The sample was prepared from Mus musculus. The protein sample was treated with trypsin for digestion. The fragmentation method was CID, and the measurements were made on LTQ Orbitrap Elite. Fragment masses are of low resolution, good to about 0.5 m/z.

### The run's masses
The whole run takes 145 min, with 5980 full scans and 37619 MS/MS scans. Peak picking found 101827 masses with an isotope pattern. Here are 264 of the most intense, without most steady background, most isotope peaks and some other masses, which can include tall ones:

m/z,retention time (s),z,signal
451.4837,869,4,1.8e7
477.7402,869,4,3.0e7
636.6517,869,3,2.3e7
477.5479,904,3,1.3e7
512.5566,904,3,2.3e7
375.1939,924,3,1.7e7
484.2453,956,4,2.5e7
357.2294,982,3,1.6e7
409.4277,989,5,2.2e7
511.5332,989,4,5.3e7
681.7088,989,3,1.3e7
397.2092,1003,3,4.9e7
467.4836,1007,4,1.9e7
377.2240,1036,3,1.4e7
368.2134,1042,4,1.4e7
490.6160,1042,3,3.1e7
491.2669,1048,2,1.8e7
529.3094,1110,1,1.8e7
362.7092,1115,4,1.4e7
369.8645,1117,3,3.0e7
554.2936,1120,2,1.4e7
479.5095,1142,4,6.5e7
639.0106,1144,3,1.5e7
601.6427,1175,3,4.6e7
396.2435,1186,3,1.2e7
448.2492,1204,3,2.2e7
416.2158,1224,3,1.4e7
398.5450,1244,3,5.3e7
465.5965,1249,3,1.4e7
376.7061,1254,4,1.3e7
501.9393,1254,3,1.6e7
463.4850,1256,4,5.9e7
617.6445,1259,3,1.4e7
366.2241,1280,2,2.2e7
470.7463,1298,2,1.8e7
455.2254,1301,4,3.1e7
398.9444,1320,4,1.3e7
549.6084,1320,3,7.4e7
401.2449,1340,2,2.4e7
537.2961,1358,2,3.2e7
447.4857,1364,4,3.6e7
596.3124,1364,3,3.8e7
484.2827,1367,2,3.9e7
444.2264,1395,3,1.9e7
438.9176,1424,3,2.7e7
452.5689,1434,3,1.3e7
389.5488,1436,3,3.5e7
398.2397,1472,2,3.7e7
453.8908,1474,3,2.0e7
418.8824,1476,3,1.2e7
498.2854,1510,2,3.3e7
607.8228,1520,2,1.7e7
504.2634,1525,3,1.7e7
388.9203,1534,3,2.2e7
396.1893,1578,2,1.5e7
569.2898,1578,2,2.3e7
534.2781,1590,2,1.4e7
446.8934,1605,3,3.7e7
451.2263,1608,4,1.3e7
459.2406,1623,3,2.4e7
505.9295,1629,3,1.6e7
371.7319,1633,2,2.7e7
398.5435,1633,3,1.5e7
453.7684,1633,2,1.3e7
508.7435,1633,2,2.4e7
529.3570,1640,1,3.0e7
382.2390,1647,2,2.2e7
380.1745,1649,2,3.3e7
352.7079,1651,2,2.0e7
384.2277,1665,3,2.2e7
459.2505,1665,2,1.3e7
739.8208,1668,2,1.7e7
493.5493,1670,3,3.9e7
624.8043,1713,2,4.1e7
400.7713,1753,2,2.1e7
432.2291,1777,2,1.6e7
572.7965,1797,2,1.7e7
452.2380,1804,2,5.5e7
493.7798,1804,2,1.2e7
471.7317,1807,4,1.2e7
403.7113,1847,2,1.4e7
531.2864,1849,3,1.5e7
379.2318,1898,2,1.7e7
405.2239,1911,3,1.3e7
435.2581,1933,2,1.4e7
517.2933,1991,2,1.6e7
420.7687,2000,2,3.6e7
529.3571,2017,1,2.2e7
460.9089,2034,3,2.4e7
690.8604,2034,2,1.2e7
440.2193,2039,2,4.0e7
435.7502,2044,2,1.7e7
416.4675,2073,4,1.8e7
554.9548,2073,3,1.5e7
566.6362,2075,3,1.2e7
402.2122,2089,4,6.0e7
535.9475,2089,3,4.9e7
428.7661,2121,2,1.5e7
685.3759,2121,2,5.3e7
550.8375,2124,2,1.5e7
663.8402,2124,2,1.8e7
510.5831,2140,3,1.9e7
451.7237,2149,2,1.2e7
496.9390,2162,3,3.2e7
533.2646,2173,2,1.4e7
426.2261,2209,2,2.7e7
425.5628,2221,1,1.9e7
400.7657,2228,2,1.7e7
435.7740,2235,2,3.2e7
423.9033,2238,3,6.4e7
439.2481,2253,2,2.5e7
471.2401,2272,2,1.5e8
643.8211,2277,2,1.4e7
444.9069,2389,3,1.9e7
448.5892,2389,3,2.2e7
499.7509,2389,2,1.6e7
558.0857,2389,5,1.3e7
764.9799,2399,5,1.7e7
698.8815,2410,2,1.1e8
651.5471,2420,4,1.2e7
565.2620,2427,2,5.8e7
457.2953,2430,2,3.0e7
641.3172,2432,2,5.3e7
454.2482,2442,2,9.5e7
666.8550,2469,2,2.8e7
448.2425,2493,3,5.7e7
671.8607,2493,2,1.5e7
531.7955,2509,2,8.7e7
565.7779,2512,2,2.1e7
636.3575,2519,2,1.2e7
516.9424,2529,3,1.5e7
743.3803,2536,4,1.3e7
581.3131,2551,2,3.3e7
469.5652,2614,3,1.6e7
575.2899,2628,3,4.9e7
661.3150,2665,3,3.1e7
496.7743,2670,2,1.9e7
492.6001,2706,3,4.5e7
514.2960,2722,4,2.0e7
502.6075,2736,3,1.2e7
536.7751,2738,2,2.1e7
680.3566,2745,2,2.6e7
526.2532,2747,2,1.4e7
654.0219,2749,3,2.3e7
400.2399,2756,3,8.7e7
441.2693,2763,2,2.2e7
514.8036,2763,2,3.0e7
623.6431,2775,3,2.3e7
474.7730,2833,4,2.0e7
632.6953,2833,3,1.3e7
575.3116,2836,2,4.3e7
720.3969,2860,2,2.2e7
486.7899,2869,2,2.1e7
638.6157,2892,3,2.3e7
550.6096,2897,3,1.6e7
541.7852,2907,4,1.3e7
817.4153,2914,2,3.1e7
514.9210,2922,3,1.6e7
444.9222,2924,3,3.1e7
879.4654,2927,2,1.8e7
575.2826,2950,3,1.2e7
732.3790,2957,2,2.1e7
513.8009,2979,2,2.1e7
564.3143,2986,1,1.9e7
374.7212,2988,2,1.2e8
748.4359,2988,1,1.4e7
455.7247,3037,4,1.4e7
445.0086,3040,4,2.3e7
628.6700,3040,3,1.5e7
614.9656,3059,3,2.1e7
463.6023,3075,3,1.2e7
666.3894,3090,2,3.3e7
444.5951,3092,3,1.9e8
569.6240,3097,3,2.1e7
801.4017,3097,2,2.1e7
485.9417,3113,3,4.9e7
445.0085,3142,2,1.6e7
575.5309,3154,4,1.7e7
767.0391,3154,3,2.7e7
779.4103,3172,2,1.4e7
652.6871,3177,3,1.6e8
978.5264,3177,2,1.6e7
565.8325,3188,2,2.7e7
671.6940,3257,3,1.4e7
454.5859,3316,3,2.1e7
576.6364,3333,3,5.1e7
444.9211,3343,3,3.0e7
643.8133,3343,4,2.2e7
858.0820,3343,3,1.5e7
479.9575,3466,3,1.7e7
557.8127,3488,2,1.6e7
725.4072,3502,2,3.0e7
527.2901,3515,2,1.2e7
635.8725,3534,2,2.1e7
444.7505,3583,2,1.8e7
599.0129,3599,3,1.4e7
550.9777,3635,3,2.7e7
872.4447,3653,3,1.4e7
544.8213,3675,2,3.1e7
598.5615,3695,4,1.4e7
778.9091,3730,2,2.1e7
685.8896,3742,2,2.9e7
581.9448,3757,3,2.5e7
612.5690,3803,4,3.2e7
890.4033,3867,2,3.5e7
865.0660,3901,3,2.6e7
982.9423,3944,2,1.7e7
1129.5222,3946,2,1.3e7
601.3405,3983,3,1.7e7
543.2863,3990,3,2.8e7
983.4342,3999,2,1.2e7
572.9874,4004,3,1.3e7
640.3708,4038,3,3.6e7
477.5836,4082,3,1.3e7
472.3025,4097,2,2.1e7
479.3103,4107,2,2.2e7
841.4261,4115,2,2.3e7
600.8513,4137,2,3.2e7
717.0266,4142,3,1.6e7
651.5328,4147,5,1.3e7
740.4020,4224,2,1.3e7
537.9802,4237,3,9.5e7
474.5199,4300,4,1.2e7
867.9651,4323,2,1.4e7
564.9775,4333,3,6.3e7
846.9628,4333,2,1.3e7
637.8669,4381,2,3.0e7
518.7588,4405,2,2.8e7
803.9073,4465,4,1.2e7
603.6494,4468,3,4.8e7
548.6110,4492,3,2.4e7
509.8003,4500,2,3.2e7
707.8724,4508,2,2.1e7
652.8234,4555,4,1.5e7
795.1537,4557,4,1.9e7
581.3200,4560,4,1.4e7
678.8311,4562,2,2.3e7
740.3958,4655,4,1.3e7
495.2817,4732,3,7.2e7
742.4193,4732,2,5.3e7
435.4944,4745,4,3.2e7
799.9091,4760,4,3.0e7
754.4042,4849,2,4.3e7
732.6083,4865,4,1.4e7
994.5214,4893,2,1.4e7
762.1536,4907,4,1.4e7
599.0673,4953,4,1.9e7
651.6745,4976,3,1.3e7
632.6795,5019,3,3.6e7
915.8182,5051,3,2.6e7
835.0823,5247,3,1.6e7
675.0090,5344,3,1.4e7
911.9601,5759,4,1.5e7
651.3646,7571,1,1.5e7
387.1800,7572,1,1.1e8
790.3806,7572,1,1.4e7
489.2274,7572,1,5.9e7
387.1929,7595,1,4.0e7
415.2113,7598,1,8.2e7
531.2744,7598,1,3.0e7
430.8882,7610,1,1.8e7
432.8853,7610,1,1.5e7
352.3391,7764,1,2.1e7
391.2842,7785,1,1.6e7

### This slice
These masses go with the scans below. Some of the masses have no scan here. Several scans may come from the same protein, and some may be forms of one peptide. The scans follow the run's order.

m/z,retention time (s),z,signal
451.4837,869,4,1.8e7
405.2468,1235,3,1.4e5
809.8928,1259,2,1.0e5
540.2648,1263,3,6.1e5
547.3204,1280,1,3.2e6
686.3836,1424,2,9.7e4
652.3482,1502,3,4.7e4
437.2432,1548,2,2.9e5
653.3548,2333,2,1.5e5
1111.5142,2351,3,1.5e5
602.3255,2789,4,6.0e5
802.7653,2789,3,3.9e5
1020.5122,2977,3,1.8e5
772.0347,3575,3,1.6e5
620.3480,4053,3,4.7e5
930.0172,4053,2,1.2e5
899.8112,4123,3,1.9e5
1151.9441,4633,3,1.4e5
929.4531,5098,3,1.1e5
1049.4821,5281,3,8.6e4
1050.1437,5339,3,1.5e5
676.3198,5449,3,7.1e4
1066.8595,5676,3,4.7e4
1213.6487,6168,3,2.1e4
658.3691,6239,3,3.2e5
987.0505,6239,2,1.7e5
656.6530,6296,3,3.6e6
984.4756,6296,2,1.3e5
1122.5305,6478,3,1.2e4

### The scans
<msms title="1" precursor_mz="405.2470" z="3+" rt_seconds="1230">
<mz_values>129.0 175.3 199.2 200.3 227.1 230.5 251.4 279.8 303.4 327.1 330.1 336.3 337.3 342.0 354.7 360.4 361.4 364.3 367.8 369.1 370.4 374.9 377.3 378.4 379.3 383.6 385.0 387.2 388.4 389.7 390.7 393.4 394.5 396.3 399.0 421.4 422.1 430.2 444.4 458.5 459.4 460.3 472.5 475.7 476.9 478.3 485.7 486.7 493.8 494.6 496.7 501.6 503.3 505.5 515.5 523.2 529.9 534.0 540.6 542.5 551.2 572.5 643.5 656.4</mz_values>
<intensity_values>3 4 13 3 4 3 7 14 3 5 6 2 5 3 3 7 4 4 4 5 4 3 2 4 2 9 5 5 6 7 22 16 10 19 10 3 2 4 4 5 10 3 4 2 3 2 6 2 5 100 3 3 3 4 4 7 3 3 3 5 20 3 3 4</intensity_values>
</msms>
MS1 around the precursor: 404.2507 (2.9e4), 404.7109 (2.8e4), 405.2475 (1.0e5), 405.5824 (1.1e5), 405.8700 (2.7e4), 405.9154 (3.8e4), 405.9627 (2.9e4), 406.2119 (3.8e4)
Annotation: y2 +K(cam)R at 360.4 | y3 +V at 459.4 | y4++ +V at 279.8 | y8++ at 494.6 | y9++ +I at 551.2 | b2 +LI at 227.1 | a2 at 199.2 | y3 M+1 at 460.3
Proposed peptide: LIKEGDVVK(cam)R - favoured, 70%

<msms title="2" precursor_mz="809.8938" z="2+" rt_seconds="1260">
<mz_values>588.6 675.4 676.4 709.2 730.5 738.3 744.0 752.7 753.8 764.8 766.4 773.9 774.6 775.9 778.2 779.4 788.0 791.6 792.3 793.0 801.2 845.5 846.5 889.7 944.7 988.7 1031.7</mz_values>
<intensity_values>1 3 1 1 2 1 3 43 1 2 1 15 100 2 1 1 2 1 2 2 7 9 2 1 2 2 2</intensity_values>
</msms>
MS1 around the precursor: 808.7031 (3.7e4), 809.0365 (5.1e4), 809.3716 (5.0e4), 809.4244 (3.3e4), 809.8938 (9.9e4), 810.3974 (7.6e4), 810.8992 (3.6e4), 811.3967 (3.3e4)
Annotation: y6 at 675.4 | y7 +V at 774.6 | y14++ at 752.7 | b7 at 730.5 | b8 +D at 845.5 | b10 +VS at 1031.7 | prec-H2O++ at 801.2 | y6 M+1 at 676.4 | b8 M+1 at 846.5
Proposed peptide: DSSGQRVDVSPTSQR - secure, 99%

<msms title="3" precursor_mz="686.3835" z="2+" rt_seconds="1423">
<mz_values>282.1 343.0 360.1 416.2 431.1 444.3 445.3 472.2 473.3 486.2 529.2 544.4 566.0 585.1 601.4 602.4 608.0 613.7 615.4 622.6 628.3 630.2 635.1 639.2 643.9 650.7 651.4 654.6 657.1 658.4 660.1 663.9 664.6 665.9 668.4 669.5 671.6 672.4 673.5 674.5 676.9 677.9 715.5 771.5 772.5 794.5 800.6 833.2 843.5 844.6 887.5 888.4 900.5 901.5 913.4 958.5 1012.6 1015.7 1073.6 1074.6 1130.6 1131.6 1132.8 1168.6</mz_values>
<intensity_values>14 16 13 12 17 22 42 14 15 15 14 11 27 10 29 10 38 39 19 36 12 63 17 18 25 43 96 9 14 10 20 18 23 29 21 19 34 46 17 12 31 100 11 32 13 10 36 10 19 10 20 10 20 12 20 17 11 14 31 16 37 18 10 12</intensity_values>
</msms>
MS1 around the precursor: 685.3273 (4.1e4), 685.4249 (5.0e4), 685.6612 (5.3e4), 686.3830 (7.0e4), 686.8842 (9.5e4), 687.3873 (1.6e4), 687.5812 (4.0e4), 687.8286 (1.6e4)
Annotation: no ion series assigned
Proposed peptide: no confident match

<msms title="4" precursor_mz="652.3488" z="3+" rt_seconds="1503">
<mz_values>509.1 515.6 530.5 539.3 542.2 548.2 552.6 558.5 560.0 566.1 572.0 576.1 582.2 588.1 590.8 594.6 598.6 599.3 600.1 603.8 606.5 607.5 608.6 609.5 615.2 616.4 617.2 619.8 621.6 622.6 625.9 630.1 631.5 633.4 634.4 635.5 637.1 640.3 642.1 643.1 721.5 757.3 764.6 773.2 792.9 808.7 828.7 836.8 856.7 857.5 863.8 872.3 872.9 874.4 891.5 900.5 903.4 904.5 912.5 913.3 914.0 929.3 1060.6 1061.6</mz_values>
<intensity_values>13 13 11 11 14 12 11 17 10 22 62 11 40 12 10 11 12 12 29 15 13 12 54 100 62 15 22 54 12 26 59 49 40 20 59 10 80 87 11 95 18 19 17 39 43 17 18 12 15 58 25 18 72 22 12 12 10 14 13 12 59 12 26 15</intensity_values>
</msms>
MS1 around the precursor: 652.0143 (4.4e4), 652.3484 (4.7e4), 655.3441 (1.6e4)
Annotation: no ion series assigned
Proposed peptide: unknown

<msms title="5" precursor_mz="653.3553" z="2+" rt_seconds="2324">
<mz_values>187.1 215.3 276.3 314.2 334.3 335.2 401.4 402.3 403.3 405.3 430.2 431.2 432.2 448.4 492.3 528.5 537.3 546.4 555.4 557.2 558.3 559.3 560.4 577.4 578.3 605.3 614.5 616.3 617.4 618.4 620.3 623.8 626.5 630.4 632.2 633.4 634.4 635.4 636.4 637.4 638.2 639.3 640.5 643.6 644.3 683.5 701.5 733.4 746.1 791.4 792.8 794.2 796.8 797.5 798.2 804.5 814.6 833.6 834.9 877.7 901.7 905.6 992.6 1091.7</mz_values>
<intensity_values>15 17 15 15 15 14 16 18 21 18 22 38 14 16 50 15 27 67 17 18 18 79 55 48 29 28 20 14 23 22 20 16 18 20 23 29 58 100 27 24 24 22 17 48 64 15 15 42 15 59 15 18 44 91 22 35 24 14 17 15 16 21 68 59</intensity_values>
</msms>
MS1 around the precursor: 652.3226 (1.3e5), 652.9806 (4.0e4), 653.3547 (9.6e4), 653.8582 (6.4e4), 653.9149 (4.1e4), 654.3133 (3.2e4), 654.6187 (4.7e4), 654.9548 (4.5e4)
Annotation: y2 +TR at 276.3 | y3 +E at 405.3 | y4 +S at 492.3 | y5 +I at 605.3 | y6 +Q at 733.4 | y7 +A at 804.5 | y8 +T at 905.6 | y9 +S at 992.6 | y10 +V at 1091.7 | y10++ at 546.4 | b2 +TI at 215.3 | b3 +V at 314.2 | b4 +S at 401.4 | b7 +TAQ at 701.5 | b8 +I at 814.6 | b9 +S at 901.7 | b6-H2O at 555.4 | b7-H2O at 683.5 | prec-H2O++ at 644.3
Proposed peptide: TIVSTAQISETR - secure, 99%

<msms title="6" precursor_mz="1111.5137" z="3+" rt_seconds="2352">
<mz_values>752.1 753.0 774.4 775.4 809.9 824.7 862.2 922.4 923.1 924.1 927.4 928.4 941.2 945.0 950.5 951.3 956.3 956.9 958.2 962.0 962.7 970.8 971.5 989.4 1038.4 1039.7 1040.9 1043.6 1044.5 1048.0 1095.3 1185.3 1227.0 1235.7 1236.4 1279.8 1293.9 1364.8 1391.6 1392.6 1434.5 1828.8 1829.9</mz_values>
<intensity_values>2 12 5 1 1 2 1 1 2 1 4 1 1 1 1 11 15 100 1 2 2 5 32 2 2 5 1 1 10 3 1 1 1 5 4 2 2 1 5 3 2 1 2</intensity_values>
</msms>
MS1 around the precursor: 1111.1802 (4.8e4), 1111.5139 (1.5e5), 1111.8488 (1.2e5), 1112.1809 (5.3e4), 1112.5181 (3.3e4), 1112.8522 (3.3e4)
Annotation: y7 at 774.4 | y18++ at 970.8 | y19++ +H at 1039.7 | y22++ +TYQ at 1235.7 | y26+++ at 956.9 | b12 at 1391.6 | b16 at 1828.8 | b23++ at 1279.8 | b11-H2O at 1236.4 | y7 M+1 at 775.4 | b12 M+1 at 1392.6
Proposed peptide: SDFDPGQDTYQHPPKDSSGQRVDVSPTSQR selected as M+1 - uncertain, 40%

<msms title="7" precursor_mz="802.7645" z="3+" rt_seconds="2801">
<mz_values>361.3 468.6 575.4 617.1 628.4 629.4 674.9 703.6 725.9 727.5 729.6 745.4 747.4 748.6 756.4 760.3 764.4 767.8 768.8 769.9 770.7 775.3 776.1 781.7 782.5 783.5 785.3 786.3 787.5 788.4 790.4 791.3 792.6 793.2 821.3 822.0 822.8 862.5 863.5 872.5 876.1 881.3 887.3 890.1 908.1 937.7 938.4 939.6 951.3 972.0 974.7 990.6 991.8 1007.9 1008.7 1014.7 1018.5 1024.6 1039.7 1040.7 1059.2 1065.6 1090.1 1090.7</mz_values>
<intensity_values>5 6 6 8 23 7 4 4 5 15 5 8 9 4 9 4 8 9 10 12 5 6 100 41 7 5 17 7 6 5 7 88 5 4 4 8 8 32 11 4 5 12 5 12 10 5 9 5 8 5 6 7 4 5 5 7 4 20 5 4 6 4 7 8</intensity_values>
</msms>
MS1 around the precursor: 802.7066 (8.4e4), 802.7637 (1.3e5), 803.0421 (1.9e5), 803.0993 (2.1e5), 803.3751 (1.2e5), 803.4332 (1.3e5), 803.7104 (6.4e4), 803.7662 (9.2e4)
Annotation: y3 +TIK at 361.3 | y5 +TI at 575.4 | y7 +GD at 747.4 | y8 +N(deam) at 862.5 | y9 +K at 990.6 | y17++ at 937.7 | y20++ +ASM(ox) at 1090.1 | y20+++ at 727.5 | b7-NH3 at 745.4 | y7 M+1 at 748.6 | y8 M+1 at 863.5 | y9 M+1 at 991.8
Proposed peptide: QVASM(ox)TKPTTIIEKN(deam)GDTITIK - probable, 85%

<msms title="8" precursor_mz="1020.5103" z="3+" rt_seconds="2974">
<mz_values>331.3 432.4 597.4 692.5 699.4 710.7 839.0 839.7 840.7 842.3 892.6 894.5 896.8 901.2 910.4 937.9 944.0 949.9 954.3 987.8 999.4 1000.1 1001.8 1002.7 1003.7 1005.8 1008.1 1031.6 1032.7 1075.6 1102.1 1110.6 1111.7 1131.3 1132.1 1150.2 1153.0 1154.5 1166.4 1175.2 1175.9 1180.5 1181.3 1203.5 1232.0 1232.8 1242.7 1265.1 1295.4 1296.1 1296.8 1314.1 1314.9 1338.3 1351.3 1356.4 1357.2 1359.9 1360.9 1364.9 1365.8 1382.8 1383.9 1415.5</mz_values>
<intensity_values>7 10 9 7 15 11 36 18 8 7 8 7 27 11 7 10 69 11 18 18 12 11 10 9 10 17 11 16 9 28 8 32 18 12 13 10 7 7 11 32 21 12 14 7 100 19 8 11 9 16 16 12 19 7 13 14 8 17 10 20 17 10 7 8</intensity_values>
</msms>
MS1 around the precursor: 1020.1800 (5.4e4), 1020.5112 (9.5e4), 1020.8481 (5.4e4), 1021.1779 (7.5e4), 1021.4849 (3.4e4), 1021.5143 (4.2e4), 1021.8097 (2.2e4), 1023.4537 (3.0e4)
Annotation: y3 +PSK at 331.3 | y4 +T at 432.4 | y7 +PAV at 699.4 | y11 at 1031.6 | y17++ at 839.0 | y18++ +D at 896.8 | y19++ +D at 954.3 | y22++ +AIE at 1110.6 | y23++ +E at 1175.2 | y24++ +L at 1232.0 | y25++ +K at 1296.1 | y26++ +Q at 1359.9 | b5 at 597.4 | b12 at 1382.8 | b15++ +SGR at 842.3 | b22++ at 1180.5 | b25++ +PAV at 1314.1 | b26++ +T at 1364.9 | b6-H2O at 692.5 | y11 M+1 at 1032.7 | b12 M+1 at 1383.9
Proposed peptide: VLQQKLEAIEDDSGRETDSSSAPAVTPSK selected as M+1 - uncertain, 60%

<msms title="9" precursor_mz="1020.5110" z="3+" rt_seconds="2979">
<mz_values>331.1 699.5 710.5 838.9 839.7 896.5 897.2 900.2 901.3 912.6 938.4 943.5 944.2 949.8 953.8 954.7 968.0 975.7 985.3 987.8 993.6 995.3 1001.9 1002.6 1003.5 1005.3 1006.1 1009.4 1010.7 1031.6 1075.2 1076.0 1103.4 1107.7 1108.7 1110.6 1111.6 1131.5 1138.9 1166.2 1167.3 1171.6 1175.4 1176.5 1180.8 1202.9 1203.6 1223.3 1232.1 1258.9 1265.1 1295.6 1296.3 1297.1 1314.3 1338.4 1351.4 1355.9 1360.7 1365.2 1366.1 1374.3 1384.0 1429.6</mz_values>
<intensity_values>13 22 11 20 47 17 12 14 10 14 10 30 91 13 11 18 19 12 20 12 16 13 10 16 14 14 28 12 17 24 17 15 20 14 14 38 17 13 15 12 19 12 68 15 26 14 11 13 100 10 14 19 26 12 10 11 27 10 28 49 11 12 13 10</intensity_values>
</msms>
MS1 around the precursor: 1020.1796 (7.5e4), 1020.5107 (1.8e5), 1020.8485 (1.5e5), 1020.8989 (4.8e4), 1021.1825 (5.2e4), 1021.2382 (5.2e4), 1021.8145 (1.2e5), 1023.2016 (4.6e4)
Annotation: y3 +PSK at 331.1 | y7 at 699.5 | y11 at 1031.6 | y17++ at 838.9 | y18++ +D at 896.5 | y21++ +IED at 1075.2 | y22++ +A at 1110.6 | y23++ +E at 1175.4 | y25++ +KL at 1295.6 | y27+++ +QQ at 949.8 | b6 at 710.5 | b22++ at 1180.8 | b25++ +PAV at 1314.3 | b26++ +T at 1365.2 | b26-H2O++ at 1355.9
Proposed peptide: VLQQKLEAIEDDSGRETDSSSAPAVTPSK selected as M+1 - outside chance, 35%

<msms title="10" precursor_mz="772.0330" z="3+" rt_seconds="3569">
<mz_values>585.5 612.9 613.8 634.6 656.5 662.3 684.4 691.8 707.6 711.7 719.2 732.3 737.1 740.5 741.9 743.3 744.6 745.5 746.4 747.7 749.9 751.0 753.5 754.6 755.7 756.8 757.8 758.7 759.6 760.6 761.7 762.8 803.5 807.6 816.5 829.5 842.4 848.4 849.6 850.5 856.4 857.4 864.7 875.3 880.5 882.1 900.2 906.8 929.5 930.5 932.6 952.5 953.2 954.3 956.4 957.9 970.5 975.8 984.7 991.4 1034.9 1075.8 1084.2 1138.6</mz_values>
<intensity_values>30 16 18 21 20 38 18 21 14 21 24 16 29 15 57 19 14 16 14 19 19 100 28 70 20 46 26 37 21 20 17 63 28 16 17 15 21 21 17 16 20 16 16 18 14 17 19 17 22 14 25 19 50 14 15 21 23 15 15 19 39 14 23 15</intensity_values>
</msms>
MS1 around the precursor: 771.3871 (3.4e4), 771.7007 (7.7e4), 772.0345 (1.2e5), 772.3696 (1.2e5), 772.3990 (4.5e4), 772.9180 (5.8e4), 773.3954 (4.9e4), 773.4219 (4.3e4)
Annotation: y5 at 585.5 | y6 +A at 656.5 | y7 +M(ox) at 803.5 | y8 +E at 932.6 | y11++ +FNE at 662.3 | y14++ +AGY at 807.6 | b10 at 1138.6 | b14++ at 829.5 | b18++ at 1034.9 | b19++ +V at 1084.2
Proposed peptide: WKAANEAGYFNEEM(ox)APIEVK selected as M+1 - uncertain, 60% / WKAANEAGYFN(deam)EEM(ox)APIEVK - outside chance, 20%

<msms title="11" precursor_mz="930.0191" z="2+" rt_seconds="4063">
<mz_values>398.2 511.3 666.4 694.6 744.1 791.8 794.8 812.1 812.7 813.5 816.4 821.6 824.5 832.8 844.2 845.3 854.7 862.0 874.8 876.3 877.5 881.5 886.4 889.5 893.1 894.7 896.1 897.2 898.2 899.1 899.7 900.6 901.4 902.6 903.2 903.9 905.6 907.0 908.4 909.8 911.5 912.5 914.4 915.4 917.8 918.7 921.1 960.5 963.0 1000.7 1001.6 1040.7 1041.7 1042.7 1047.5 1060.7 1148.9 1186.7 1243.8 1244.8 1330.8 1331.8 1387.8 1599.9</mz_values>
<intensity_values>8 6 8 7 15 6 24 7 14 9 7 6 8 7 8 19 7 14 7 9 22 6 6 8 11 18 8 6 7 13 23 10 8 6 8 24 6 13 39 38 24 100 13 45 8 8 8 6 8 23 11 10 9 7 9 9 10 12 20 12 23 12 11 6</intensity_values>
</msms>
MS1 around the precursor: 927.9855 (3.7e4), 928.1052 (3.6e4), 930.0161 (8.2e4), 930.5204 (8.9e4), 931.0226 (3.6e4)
Annotation: y7 at 812.7 | y8 +S at 899.7 | y9 +T at 1000.7 | y10 +W at 1186.7 | y11 +G at 1243.8 | y12 +S at 1330.8 | y15++ +GSL at 794.8 | y16++ +T at 845.3 | b9 at 960.5 | b10 +S at 1047.5 | b13 +PKD at 1387.8 | b13++ at 694.6 | b14++ +V at 744.1 | b15 +I at 1599.9 | y8-H2O at 881.5 | b4-H2O at 398.2 | b5-H2O at 511.3 | prec-H2O++ at 921.1 | y7 M+1 at 813.5 | y8 M+1 at 900.6 | y9 M+1 at 1001.6 | y11 M+1 at 1244.8 | y12 M+1 at 1331.8
Proposed peptide: (cam)-LTGSLSGWTSPKDVILK - probable, 85%

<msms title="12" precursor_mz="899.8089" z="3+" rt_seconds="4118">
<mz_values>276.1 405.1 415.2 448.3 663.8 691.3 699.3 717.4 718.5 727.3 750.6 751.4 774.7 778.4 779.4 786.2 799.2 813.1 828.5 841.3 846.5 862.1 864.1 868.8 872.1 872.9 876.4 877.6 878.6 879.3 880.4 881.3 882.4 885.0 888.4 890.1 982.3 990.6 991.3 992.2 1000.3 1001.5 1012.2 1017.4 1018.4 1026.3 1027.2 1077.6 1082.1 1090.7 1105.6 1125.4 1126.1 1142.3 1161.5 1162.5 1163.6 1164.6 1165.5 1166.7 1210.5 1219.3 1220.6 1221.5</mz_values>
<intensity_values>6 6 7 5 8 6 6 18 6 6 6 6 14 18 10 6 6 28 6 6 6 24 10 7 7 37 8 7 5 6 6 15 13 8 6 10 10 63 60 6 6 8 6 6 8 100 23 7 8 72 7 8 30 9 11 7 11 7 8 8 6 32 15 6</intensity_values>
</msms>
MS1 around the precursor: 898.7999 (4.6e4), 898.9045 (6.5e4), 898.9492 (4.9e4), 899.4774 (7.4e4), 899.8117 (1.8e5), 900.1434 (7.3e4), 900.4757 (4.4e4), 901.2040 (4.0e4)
Annotation: y5 at 415.2 | y8 +AIQ at 727.3 | y18++ at 990.6 | y19++ +A at 1026.3 | y20++ +K at 1090.7 | y21++ +A at 1126.1 | y24+++ +FDA at 862.1 | b7 at 717.4 | b13++ at 750.6 | b20++ at 1142.3 | y18-H2O++ at 982.3 | b7-H2O at 699.3 | y20-NH3++ or y20-H2O++ at 1082.1 | y22++ or b21-H2O++ at 1161.5 | y23++ or b22++ at 1219.3 | b7 M+1 at 718.5
Proposed peptide: IFDAAKAPIQWEERN(deam)VTAIQGPGGK - uncertain, 45% / IFDAAKAPIQ(deam)WEERNVTAIQGPGGK - outside chance, 30%

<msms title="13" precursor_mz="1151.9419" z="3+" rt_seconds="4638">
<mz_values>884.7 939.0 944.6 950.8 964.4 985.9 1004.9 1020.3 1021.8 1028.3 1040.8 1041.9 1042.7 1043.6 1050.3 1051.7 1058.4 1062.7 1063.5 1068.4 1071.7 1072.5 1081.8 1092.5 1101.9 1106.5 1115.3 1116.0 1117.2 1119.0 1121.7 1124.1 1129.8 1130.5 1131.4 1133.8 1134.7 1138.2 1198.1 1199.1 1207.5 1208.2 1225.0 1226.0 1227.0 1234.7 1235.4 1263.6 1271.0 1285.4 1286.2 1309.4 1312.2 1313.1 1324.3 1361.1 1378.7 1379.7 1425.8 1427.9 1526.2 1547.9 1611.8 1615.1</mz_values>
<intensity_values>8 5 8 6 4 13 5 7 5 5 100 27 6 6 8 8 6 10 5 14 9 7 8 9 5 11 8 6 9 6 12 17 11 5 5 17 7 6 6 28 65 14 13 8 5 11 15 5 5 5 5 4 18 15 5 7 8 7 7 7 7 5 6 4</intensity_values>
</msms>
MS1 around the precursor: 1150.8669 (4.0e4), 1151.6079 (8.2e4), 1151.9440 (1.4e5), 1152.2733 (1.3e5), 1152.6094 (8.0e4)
Annotation: y10 at 1040.8 | y12 +AL at 1225.0 | y13 +S at 1312.2 | y21++ at 1121.7 | y23++ +PE at 1234.7 | y24++ +T at 1285.4 | b8 at 884.7 | b9 +T at 985.9 | b19++ at 1071.7 | b20++ +S at 1115.3 | b22++ +AL at 1207.5 | b19-H2O++ at 1062.7 | b20-H2O++ at 1106.5 | y10 M+1 at 1041.9 | y12 M+1 at 1226.0 | y13 M+1 at 1313.1
Proposed peptide: VLKEVESVTPEHC(cam)IFASNTSALPINQIAAVSK selected as M+1 - outside chance, 30% / VLKEVESVTPEHC(cam)IFASN(deam)TSALPINQIAAVSK - outside chance, 10% / VLKEVESVTPEHC(cam)IFASNTSALPIN(deam)QIAAVSK - outside chance, 5%

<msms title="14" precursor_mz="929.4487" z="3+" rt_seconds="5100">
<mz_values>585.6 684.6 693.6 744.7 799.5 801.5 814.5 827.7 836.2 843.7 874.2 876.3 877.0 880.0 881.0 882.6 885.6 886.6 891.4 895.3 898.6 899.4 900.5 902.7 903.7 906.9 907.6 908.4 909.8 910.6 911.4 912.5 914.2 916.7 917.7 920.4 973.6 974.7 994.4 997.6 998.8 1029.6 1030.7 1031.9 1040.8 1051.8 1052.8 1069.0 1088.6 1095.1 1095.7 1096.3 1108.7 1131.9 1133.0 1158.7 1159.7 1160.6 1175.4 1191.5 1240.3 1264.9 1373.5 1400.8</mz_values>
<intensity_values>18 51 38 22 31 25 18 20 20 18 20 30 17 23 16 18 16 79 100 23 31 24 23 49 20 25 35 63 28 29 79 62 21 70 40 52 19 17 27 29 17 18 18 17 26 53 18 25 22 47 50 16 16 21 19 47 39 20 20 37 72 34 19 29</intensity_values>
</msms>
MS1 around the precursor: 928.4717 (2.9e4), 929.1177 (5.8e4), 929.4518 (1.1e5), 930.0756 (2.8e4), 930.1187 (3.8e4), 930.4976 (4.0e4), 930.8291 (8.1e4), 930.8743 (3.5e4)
Annotation: y5 at 684.6 | y6 +D at 799.5 | y7 +V at 898.6 | y8 +V at 997.6 | y11 +C(cam)NE at 1400.8 | y13++ +KV at 814.5 | b5 at 585.6 | b7 +TD at 801.5 | b8 +D at 916.7 | b9 +L at 1029.6 | b10 +E at 1158.7 | b12++ +KV at 693.6 | b15++ +C(cam)NE at 895.3 | b17++ +VV at 994.4 | b18++ +D at 1051.8 | y9-H2O at 1108.7 | b8 M+1 at 917.7 | b10 M+1 at 1159.7
Proposed peptide: SRLEVTDDLEKVC(cam)NEVVDTC(cam)LYK selected as M+1 - outside chance, 30% / SRLEVTDDLEKVC(cam)N(deam)EVVDTC(cam)LYK - outside chance, 10%

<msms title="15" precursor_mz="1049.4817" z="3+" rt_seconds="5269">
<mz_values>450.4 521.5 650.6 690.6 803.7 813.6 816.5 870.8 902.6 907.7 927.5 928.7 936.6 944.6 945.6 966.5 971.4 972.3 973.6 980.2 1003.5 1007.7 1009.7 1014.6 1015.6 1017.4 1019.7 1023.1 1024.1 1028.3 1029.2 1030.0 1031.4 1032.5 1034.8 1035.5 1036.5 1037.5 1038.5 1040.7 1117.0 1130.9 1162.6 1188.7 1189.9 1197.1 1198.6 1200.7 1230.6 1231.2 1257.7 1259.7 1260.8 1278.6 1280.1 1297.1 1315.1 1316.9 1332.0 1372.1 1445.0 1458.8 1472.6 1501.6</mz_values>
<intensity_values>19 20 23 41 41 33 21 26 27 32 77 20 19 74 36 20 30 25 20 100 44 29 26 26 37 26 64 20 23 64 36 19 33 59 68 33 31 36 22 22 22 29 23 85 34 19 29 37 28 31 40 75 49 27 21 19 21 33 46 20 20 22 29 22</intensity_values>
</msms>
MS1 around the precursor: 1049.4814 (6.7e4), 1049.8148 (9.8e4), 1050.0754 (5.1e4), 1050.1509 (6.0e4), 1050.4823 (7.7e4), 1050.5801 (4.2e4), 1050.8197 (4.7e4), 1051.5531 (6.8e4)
Annotation: no ion series assigned
Proposed peptide: unidentified

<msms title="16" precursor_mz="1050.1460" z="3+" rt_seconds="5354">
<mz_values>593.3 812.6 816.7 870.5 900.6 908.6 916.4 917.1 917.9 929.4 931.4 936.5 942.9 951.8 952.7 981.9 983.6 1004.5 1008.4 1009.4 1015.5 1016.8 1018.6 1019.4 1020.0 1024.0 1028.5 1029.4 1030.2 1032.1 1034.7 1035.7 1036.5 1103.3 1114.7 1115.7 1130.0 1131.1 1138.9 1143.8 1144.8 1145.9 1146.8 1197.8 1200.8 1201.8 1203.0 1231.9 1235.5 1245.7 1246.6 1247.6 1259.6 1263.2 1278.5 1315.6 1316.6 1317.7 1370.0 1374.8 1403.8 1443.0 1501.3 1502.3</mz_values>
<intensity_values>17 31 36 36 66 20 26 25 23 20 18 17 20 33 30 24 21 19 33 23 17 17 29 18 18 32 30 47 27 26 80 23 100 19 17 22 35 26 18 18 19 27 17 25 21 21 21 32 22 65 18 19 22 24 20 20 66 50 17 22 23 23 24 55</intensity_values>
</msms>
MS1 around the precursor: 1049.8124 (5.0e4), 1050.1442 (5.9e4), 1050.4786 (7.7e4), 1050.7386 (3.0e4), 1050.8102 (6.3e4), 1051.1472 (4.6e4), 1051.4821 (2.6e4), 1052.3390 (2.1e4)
Annotation: y5 at 593.3 | y7 +NY at 870.5 | y8 +I at 983.6 | y16++ at 916.4 | y17++ +A at 951.8 | y20++ +KLM(ox) at 1145.9 | y22++ +VE at 1259.6 | b10 at 1247.6 | b14++ at 816.7 | b22++ at 1278.5
Proposed peptide: (carb)-LTEDEVEKLM(ox)AGQEDSNGC(cam)INYEAFVK - outside chance, 30%

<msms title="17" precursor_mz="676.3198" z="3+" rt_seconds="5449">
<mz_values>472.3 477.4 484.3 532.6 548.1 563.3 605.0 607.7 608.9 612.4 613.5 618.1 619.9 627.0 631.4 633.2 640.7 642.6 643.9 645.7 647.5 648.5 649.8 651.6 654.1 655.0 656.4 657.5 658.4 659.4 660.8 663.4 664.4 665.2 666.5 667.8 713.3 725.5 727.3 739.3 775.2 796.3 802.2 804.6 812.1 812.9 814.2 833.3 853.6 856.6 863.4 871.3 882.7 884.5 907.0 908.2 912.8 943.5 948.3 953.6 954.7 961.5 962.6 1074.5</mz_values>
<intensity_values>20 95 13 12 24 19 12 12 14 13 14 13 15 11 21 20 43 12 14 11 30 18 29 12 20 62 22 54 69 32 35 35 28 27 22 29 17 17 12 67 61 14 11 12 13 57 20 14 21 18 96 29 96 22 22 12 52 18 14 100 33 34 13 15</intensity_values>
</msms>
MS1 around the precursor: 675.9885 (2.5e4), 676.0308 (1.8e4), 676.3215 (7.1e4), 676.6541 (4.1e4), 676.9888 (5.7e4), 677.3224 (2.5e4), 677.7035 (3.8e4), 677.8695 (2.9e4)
Annotation: y4 at 484.3 | y5 +Q at 612.4 | y6 +L at 725.5 | y7 +M at 856.6 | y8 +P at 953.6 | y8++ at 477.4 | y14++ at 853.6 | b5 at 713.3 | b6 +T at 814.2 | b7 +F at 961.5 | b8 +L at 1074.5 | b6-H2O or y13++ at 796.3 | y8 M+1 at 954.7 | b7 M+1 at 962.6
Proposed peptide: (carb)-MM(ox)DFETFLPMLQHISK - uncertain, 50% / (carb)-M(ox)MDFETFLPMLQHISK - outside chance, 30%

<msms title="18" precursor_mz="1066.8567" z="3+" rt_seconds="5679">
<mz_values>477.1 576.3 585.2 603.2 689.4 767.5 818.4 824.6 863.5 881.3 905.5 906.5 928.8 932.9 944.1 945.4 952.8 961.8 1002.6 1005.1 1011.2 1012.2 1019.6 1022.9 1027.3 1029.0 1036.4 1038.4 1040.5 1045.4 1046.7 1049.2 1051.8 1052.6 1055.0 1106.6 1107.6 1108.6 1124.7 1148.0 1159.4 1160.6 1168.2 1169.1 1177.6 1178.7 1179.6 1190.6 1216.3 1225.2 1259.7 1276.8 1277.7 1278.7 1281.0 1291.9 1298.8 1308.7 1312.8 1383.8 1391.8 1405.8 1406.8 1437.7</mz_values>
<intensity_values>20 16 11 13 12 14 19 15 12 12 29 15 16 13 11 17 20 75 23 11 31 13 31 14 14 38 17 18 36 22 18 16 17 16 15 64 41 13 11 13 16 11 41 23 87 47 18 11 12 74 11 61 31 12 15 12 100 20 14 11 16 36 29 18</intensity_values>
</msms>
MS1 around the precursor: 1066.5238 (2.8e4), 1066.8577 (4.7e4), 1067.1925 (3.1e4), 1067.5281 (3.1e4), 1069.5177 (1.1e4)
Annotation: y5 at 576.3 | y6 +L at 689.4 | y7 +E at 818.4 | y8 +S at 905.5 | y9 +N at 1019.6 | y10 +S at 1106.6 | y11 +A at 1177.6 | y12 +V at 1276.8 | y13 +E at 1405.8 | y14++ +K at 767.5 | y22++ at 1225.2 | y23++ +F at 1298.8 | y24++ +W at 1391.8 | y27+++ +AET at 1029.0 | b5 at 603.2 | b7 +FL at 863.5 | b11 at 1308.7 | b12 +E at 1437.7 | b14-H2O++ at 824.6 | b16++ or y25+++ at 961.8 | y9-NH3 or b17-H2O++ at 1002.6 | y8 M+1 at 906.5 | y10 M+1 at 1107.6 | y11 M+1 at 1178.7 | y12 M+1 at 1277.7 | y13 M+1 at 1406.8
Proposed peptide: DAETWFLSKTEELN(deam)KEVASNSELVQSSR - favoured, 70% / DAETWFLSKTEELNKEVASNSELVQSSR selected as M+1 - outside chance, 10% / DAETWFLSKTEELNKEVASN(deam)SELVQSSR - outside chance, 5%

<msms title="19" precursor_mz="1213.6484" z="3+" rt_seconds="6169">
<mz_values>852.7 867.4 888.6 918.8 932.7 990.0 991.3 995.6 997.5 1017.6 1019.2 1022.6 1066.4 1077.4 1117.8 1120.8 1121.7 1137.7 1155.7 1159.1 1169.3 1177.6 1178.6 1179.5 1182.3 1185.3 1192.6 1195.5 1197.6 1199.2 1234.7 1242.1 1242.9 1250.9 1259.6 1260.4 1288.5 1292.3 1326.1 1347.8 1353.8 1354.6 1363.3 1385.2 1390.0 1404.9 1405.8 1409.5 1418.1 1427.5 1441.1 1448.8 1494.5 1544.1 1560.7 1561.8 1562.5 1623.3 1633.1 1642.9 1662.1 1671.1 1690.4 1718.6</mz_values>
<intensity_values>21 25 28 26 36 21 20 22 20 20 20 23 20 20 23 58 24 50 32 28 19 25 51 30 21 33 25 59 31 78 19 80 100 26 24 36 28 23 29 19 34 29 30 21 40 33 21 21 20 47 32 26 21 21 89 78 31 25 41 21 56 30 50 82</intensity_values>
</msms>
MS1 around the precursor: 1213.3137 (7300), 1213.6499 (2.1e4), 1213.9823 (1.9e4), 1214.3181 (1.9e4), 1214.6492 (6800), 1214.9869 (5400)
Annotation: y9 at 932.7 | y11 +GM at 1120.8 | y13 +QV at 1347.8 | y14 +G at 1404.9 | y24++ at 1242.9 | y25++ +V at 1292.3 | y27++ +AA at 1363.3 | b12 at 1155.7 | b25++ at 1260.4 | b28++ +GMA at 1390.0 | b33++ at 1662.1 | b34++ +L at 1718.6 | b13-H2O at 1234.7 | y11 M+1 at 1121.7 | y14 M+1 at 1405.8
Proposed peptide: LIASVADDEAAVPNNK(cm)ITVVGVGQVGMAC(cam)AISILGK - outside chance, 35%

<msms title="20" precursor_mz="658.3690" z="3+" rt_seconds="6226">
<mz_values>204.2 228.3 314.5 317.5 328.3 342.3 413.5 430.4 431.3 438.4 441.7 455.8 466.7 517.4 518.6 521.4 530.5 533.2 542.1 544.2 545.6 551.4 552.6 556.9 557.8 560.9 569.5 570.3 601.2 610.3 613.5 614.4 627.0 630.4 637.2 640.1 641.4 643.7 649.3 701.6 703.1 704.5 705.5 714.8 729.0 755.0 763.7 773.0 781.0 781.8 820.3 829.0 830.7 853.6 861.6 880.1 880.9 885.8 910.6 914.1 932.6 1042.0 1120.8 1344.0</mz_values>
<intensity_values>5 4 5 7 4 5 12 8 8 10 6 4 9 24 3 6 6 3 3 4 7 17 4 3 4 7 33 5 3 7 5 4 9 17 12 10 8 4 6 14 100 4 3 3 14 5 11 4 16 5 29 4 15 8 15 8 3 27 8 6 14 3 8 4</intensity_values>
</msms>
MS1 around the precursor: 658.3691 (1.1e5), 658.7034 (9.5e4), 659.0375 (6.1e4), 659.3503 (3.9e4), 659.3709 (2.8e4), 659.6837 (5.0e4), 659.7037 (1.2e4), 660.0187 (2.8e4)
Annotation: y2 +GK at 204.2 | y3 +L at 317.5 | y4 +I at 430.4 | y5 +S at 517.4 | y6 +I at 630.4 | y7 +A at 701.6 | y8 +C(cam) at 861.6 | y9 +A at 932.6 | y11 +GM at 1120.8 | y11++ at 560.9 | y14++ +GQV at 703.1 | y16++ +GV at 781.0 | y17++ +V at 830.7 | y18++ +V at 880.1 | b6 at 569.5 | b9 +GQV at 853.6 | b10 +G at 910.6 | b10++ at 455.8 | b11++ +M at 521.4 | b12++ +A at 556.9 | b13++ +C(cam) at 637.2 | b15++ +AI at 729.0 | b17++ +SI at 829.0 | b18++ +L at 885.8 | b19++ +G at 914.1 | y6-NH3 at 613.5 | b6-H2O at 551.4 | b16-H2O++ at 763.7 | b17-H2O++ at 820.3 | b6-H2O M+1 at 552.6 | b6 M+1 at 570.3
Proposed peptide: ITVVGVGQVGMAC(cam)AISILGK - secure, 99%

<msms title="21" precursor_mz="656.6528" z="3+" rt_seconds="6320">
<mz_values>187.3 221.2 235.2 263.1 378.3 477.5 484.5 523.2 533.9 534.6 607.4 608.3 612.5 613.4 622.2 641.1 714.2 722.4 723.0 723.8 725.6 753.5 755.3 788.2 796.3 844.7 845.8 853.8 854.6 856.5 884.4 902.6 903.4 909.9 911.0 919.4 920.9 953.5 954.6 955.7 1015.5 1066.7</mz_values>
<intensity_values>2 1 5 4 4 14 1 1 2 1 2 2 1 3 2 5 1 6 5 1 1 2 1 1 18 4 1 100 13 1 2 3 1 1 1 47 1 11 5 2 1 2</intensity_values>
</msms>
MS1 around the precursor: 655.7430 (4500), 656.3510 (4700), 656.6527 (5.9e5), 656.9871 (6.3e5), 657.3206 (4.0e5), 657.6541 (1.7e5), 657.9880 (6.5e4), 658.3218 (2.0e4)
Annotation: y8 at 953.5 | y8++ at 477.5 | y9 +L at 1066.7 | y9++ at 533.9 | y12++ +ETF at 722.4 | y13++ +F at 796.3 | y14++ +D at 853.8 | y15++ +M at 919.4 | b2 +MM at 263.1 | b8 at 1015.5 | y14-H2O++ at 844.7 | a2 at 235.2 | y8 M+1 at 954.6
Proposed peptide: MMDFETFLPMLQHISK - secure, 99%

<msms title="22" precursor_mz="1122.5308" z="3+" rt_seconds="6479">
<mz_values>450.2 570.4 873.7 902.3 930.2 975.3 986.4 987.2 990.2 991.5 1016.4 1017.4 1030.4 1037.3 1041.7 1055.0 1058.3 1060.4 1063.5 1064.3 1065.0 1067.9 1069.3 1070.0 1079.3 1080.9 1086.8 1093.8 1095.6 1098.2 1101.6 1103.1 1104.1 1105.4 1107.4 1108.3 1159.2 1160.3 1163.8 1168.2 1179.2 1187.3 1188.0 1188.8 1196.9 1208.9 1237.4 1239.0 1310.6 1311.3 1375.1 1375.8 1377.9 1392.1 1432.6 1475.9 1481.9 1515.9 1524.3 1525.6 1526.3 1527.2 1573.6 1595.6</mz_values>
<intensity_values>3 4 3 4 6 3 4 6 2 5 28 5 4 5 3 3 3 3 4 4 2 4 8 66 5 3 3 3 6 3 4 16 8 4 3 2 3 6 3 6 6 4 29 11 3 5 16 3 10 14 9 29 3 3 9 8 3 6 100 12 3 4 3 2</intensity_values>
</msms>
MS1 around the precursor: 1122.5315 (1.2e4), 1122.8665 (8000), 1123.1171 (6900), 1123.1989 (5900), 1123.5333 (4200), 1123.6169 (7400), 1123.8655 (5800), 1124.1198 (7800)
Annotation: y3 +FQR at 450.2 | y18++ at 987.2 | y20++ +MT at 1103.1 | y22++ +GL at 1188.0 | y23++ +V at 1237.4 | y24++ +F at 1311.3 | y25++ +E at 1375.8 | y26++ +L at 1432.6 | y27++ +S at 1475.9 | y28++ +P at 1524.3 | y29+++ +C(cam) at 1070.0 | b9 at 991.5 | b10-H2O at 1030.4
Proposed peptide: ASC(cam)PSLEFVGLMTIGSFGHDLSQ(deam)GPNPDFQR - uncertain, 40% / ASC(cam)PSLEFVGLMTIGSFGHDLSQGPNPDFQR selected as M+1 - outside chance, 25% / ASC(cam)PSLEFVGLMTIGSFGHDLSQGPN(deam)PDFQR - outside chance, 10%

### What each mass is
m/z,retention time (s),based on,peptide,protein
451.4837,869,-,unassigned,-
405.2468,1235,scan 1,LIKEGDVVK(cam)R (uncertain),"Atp5f1a, if the peptide is right"
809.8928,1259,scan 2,DSSGQRVDVSPTSQR,Aco2
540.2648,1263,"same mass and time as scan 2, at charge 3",DSSGQRVDVSPTSQR,Aco2
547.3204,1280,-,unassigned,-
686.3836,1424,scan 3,unassigned,-
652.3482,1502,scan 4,unassigned,-
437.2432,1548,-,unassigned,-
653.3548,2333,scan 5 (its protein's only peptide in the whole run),TIVSTAQISETR,Ttn (rests on one peptide)
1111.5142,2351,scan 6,SDFDPGQDTYQHPPKDSSGQRVDVSPTSQR selected as M+1 (only a guess),"Aco2, if the peptide is right"
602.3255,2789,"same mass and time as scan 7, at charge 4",QVASM(ox)TKPTTIIEKN(deam)GDTITIK,Fabp3
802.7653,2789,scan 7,QVASM(ox)TKPTTIIEKN(deam)GDTITIK,Fabp3
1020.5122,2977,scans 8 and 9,VLQQKLEAIEDDSGRETDSSSAPAVTPSK selected as M+1 (uncertain),"Usp14, if the peptide is right"
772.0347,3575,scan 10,WKAANEAGYFNEEM(ox)APIEVK selected as M+1 (uncertain),Acaa2
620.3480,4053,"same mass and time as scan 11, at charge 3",(cam)-LTGSLSGWTSPKDVILK,Aco2
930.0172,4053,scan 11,(cam)-LTGSLSGWTSPKDVILK,Aco2
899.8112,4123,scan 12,IFDAAKAPIQWEERN(deam)VTAIQGPGGK (only a guess),"Idh3a, if the peptide is right"
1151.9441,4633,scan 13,VLKEVESVTPEHC(cam)IFASNTSALPINQIAAVSK selected as M+1 (only a guess),"Hadha, if the peptide is right"
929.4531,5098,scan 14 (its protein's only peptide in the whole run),SRLEVTDDLEKVC(cam)NEVVDTC(cam)LYK selected as M+1 (only a guess),"Ppm1a, if the peptide is right (rests on one peptide)"
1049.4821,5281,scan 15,unassigned,-
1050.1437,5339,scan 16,(carb)-LTEDEVEKLM(ox)AGQEDSNGC(cam)INYEAFVK (only a guess),"Myl3, if the peptide is right"
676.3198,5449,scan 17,(carb)-MM(ox)DFETFLPMLQHISK (site uncertain),Myl3
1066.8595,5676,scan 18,DAETWFLSKTEELN(deam)KEVASNSELVQSSR (modification uncertain),"KRT16 of Homo sapiens (or a close relative), a contaminant"
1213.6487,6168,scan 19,LIASVADDEAAVPNNK(cm)ITVVGVGQVGMAC(cam)AISILGK (only a guess),"Ldhb, if the peptide is right"
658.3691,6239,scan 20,ITVVGVGQVGMAC(cam)AISILGK,Ldhb
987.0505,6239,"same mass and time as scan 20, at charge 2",ITVVGVGQVGMAC(cam)AISILGK,Ldhb
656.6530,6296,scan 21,MMDFETFLPMLQHISK,Myl3
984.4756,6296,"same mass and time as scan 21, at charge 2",MMDFETFLPMLQHISK,Myl3
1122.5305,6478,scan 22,ASC(cam)PSLEFVGLMTIGSFGHDLSQ(deam)GPNPDFQR (only a guess),"Plpbp, if the peptide is right"

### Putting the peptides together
- Scans 2 and 11: 2 peptides of Aconitate hydratase, mitochondrial (Aco2, Q99KI0). These scans cover residues 234-250 and 550-564 of its 780 residues. Scan 6 may belong here too.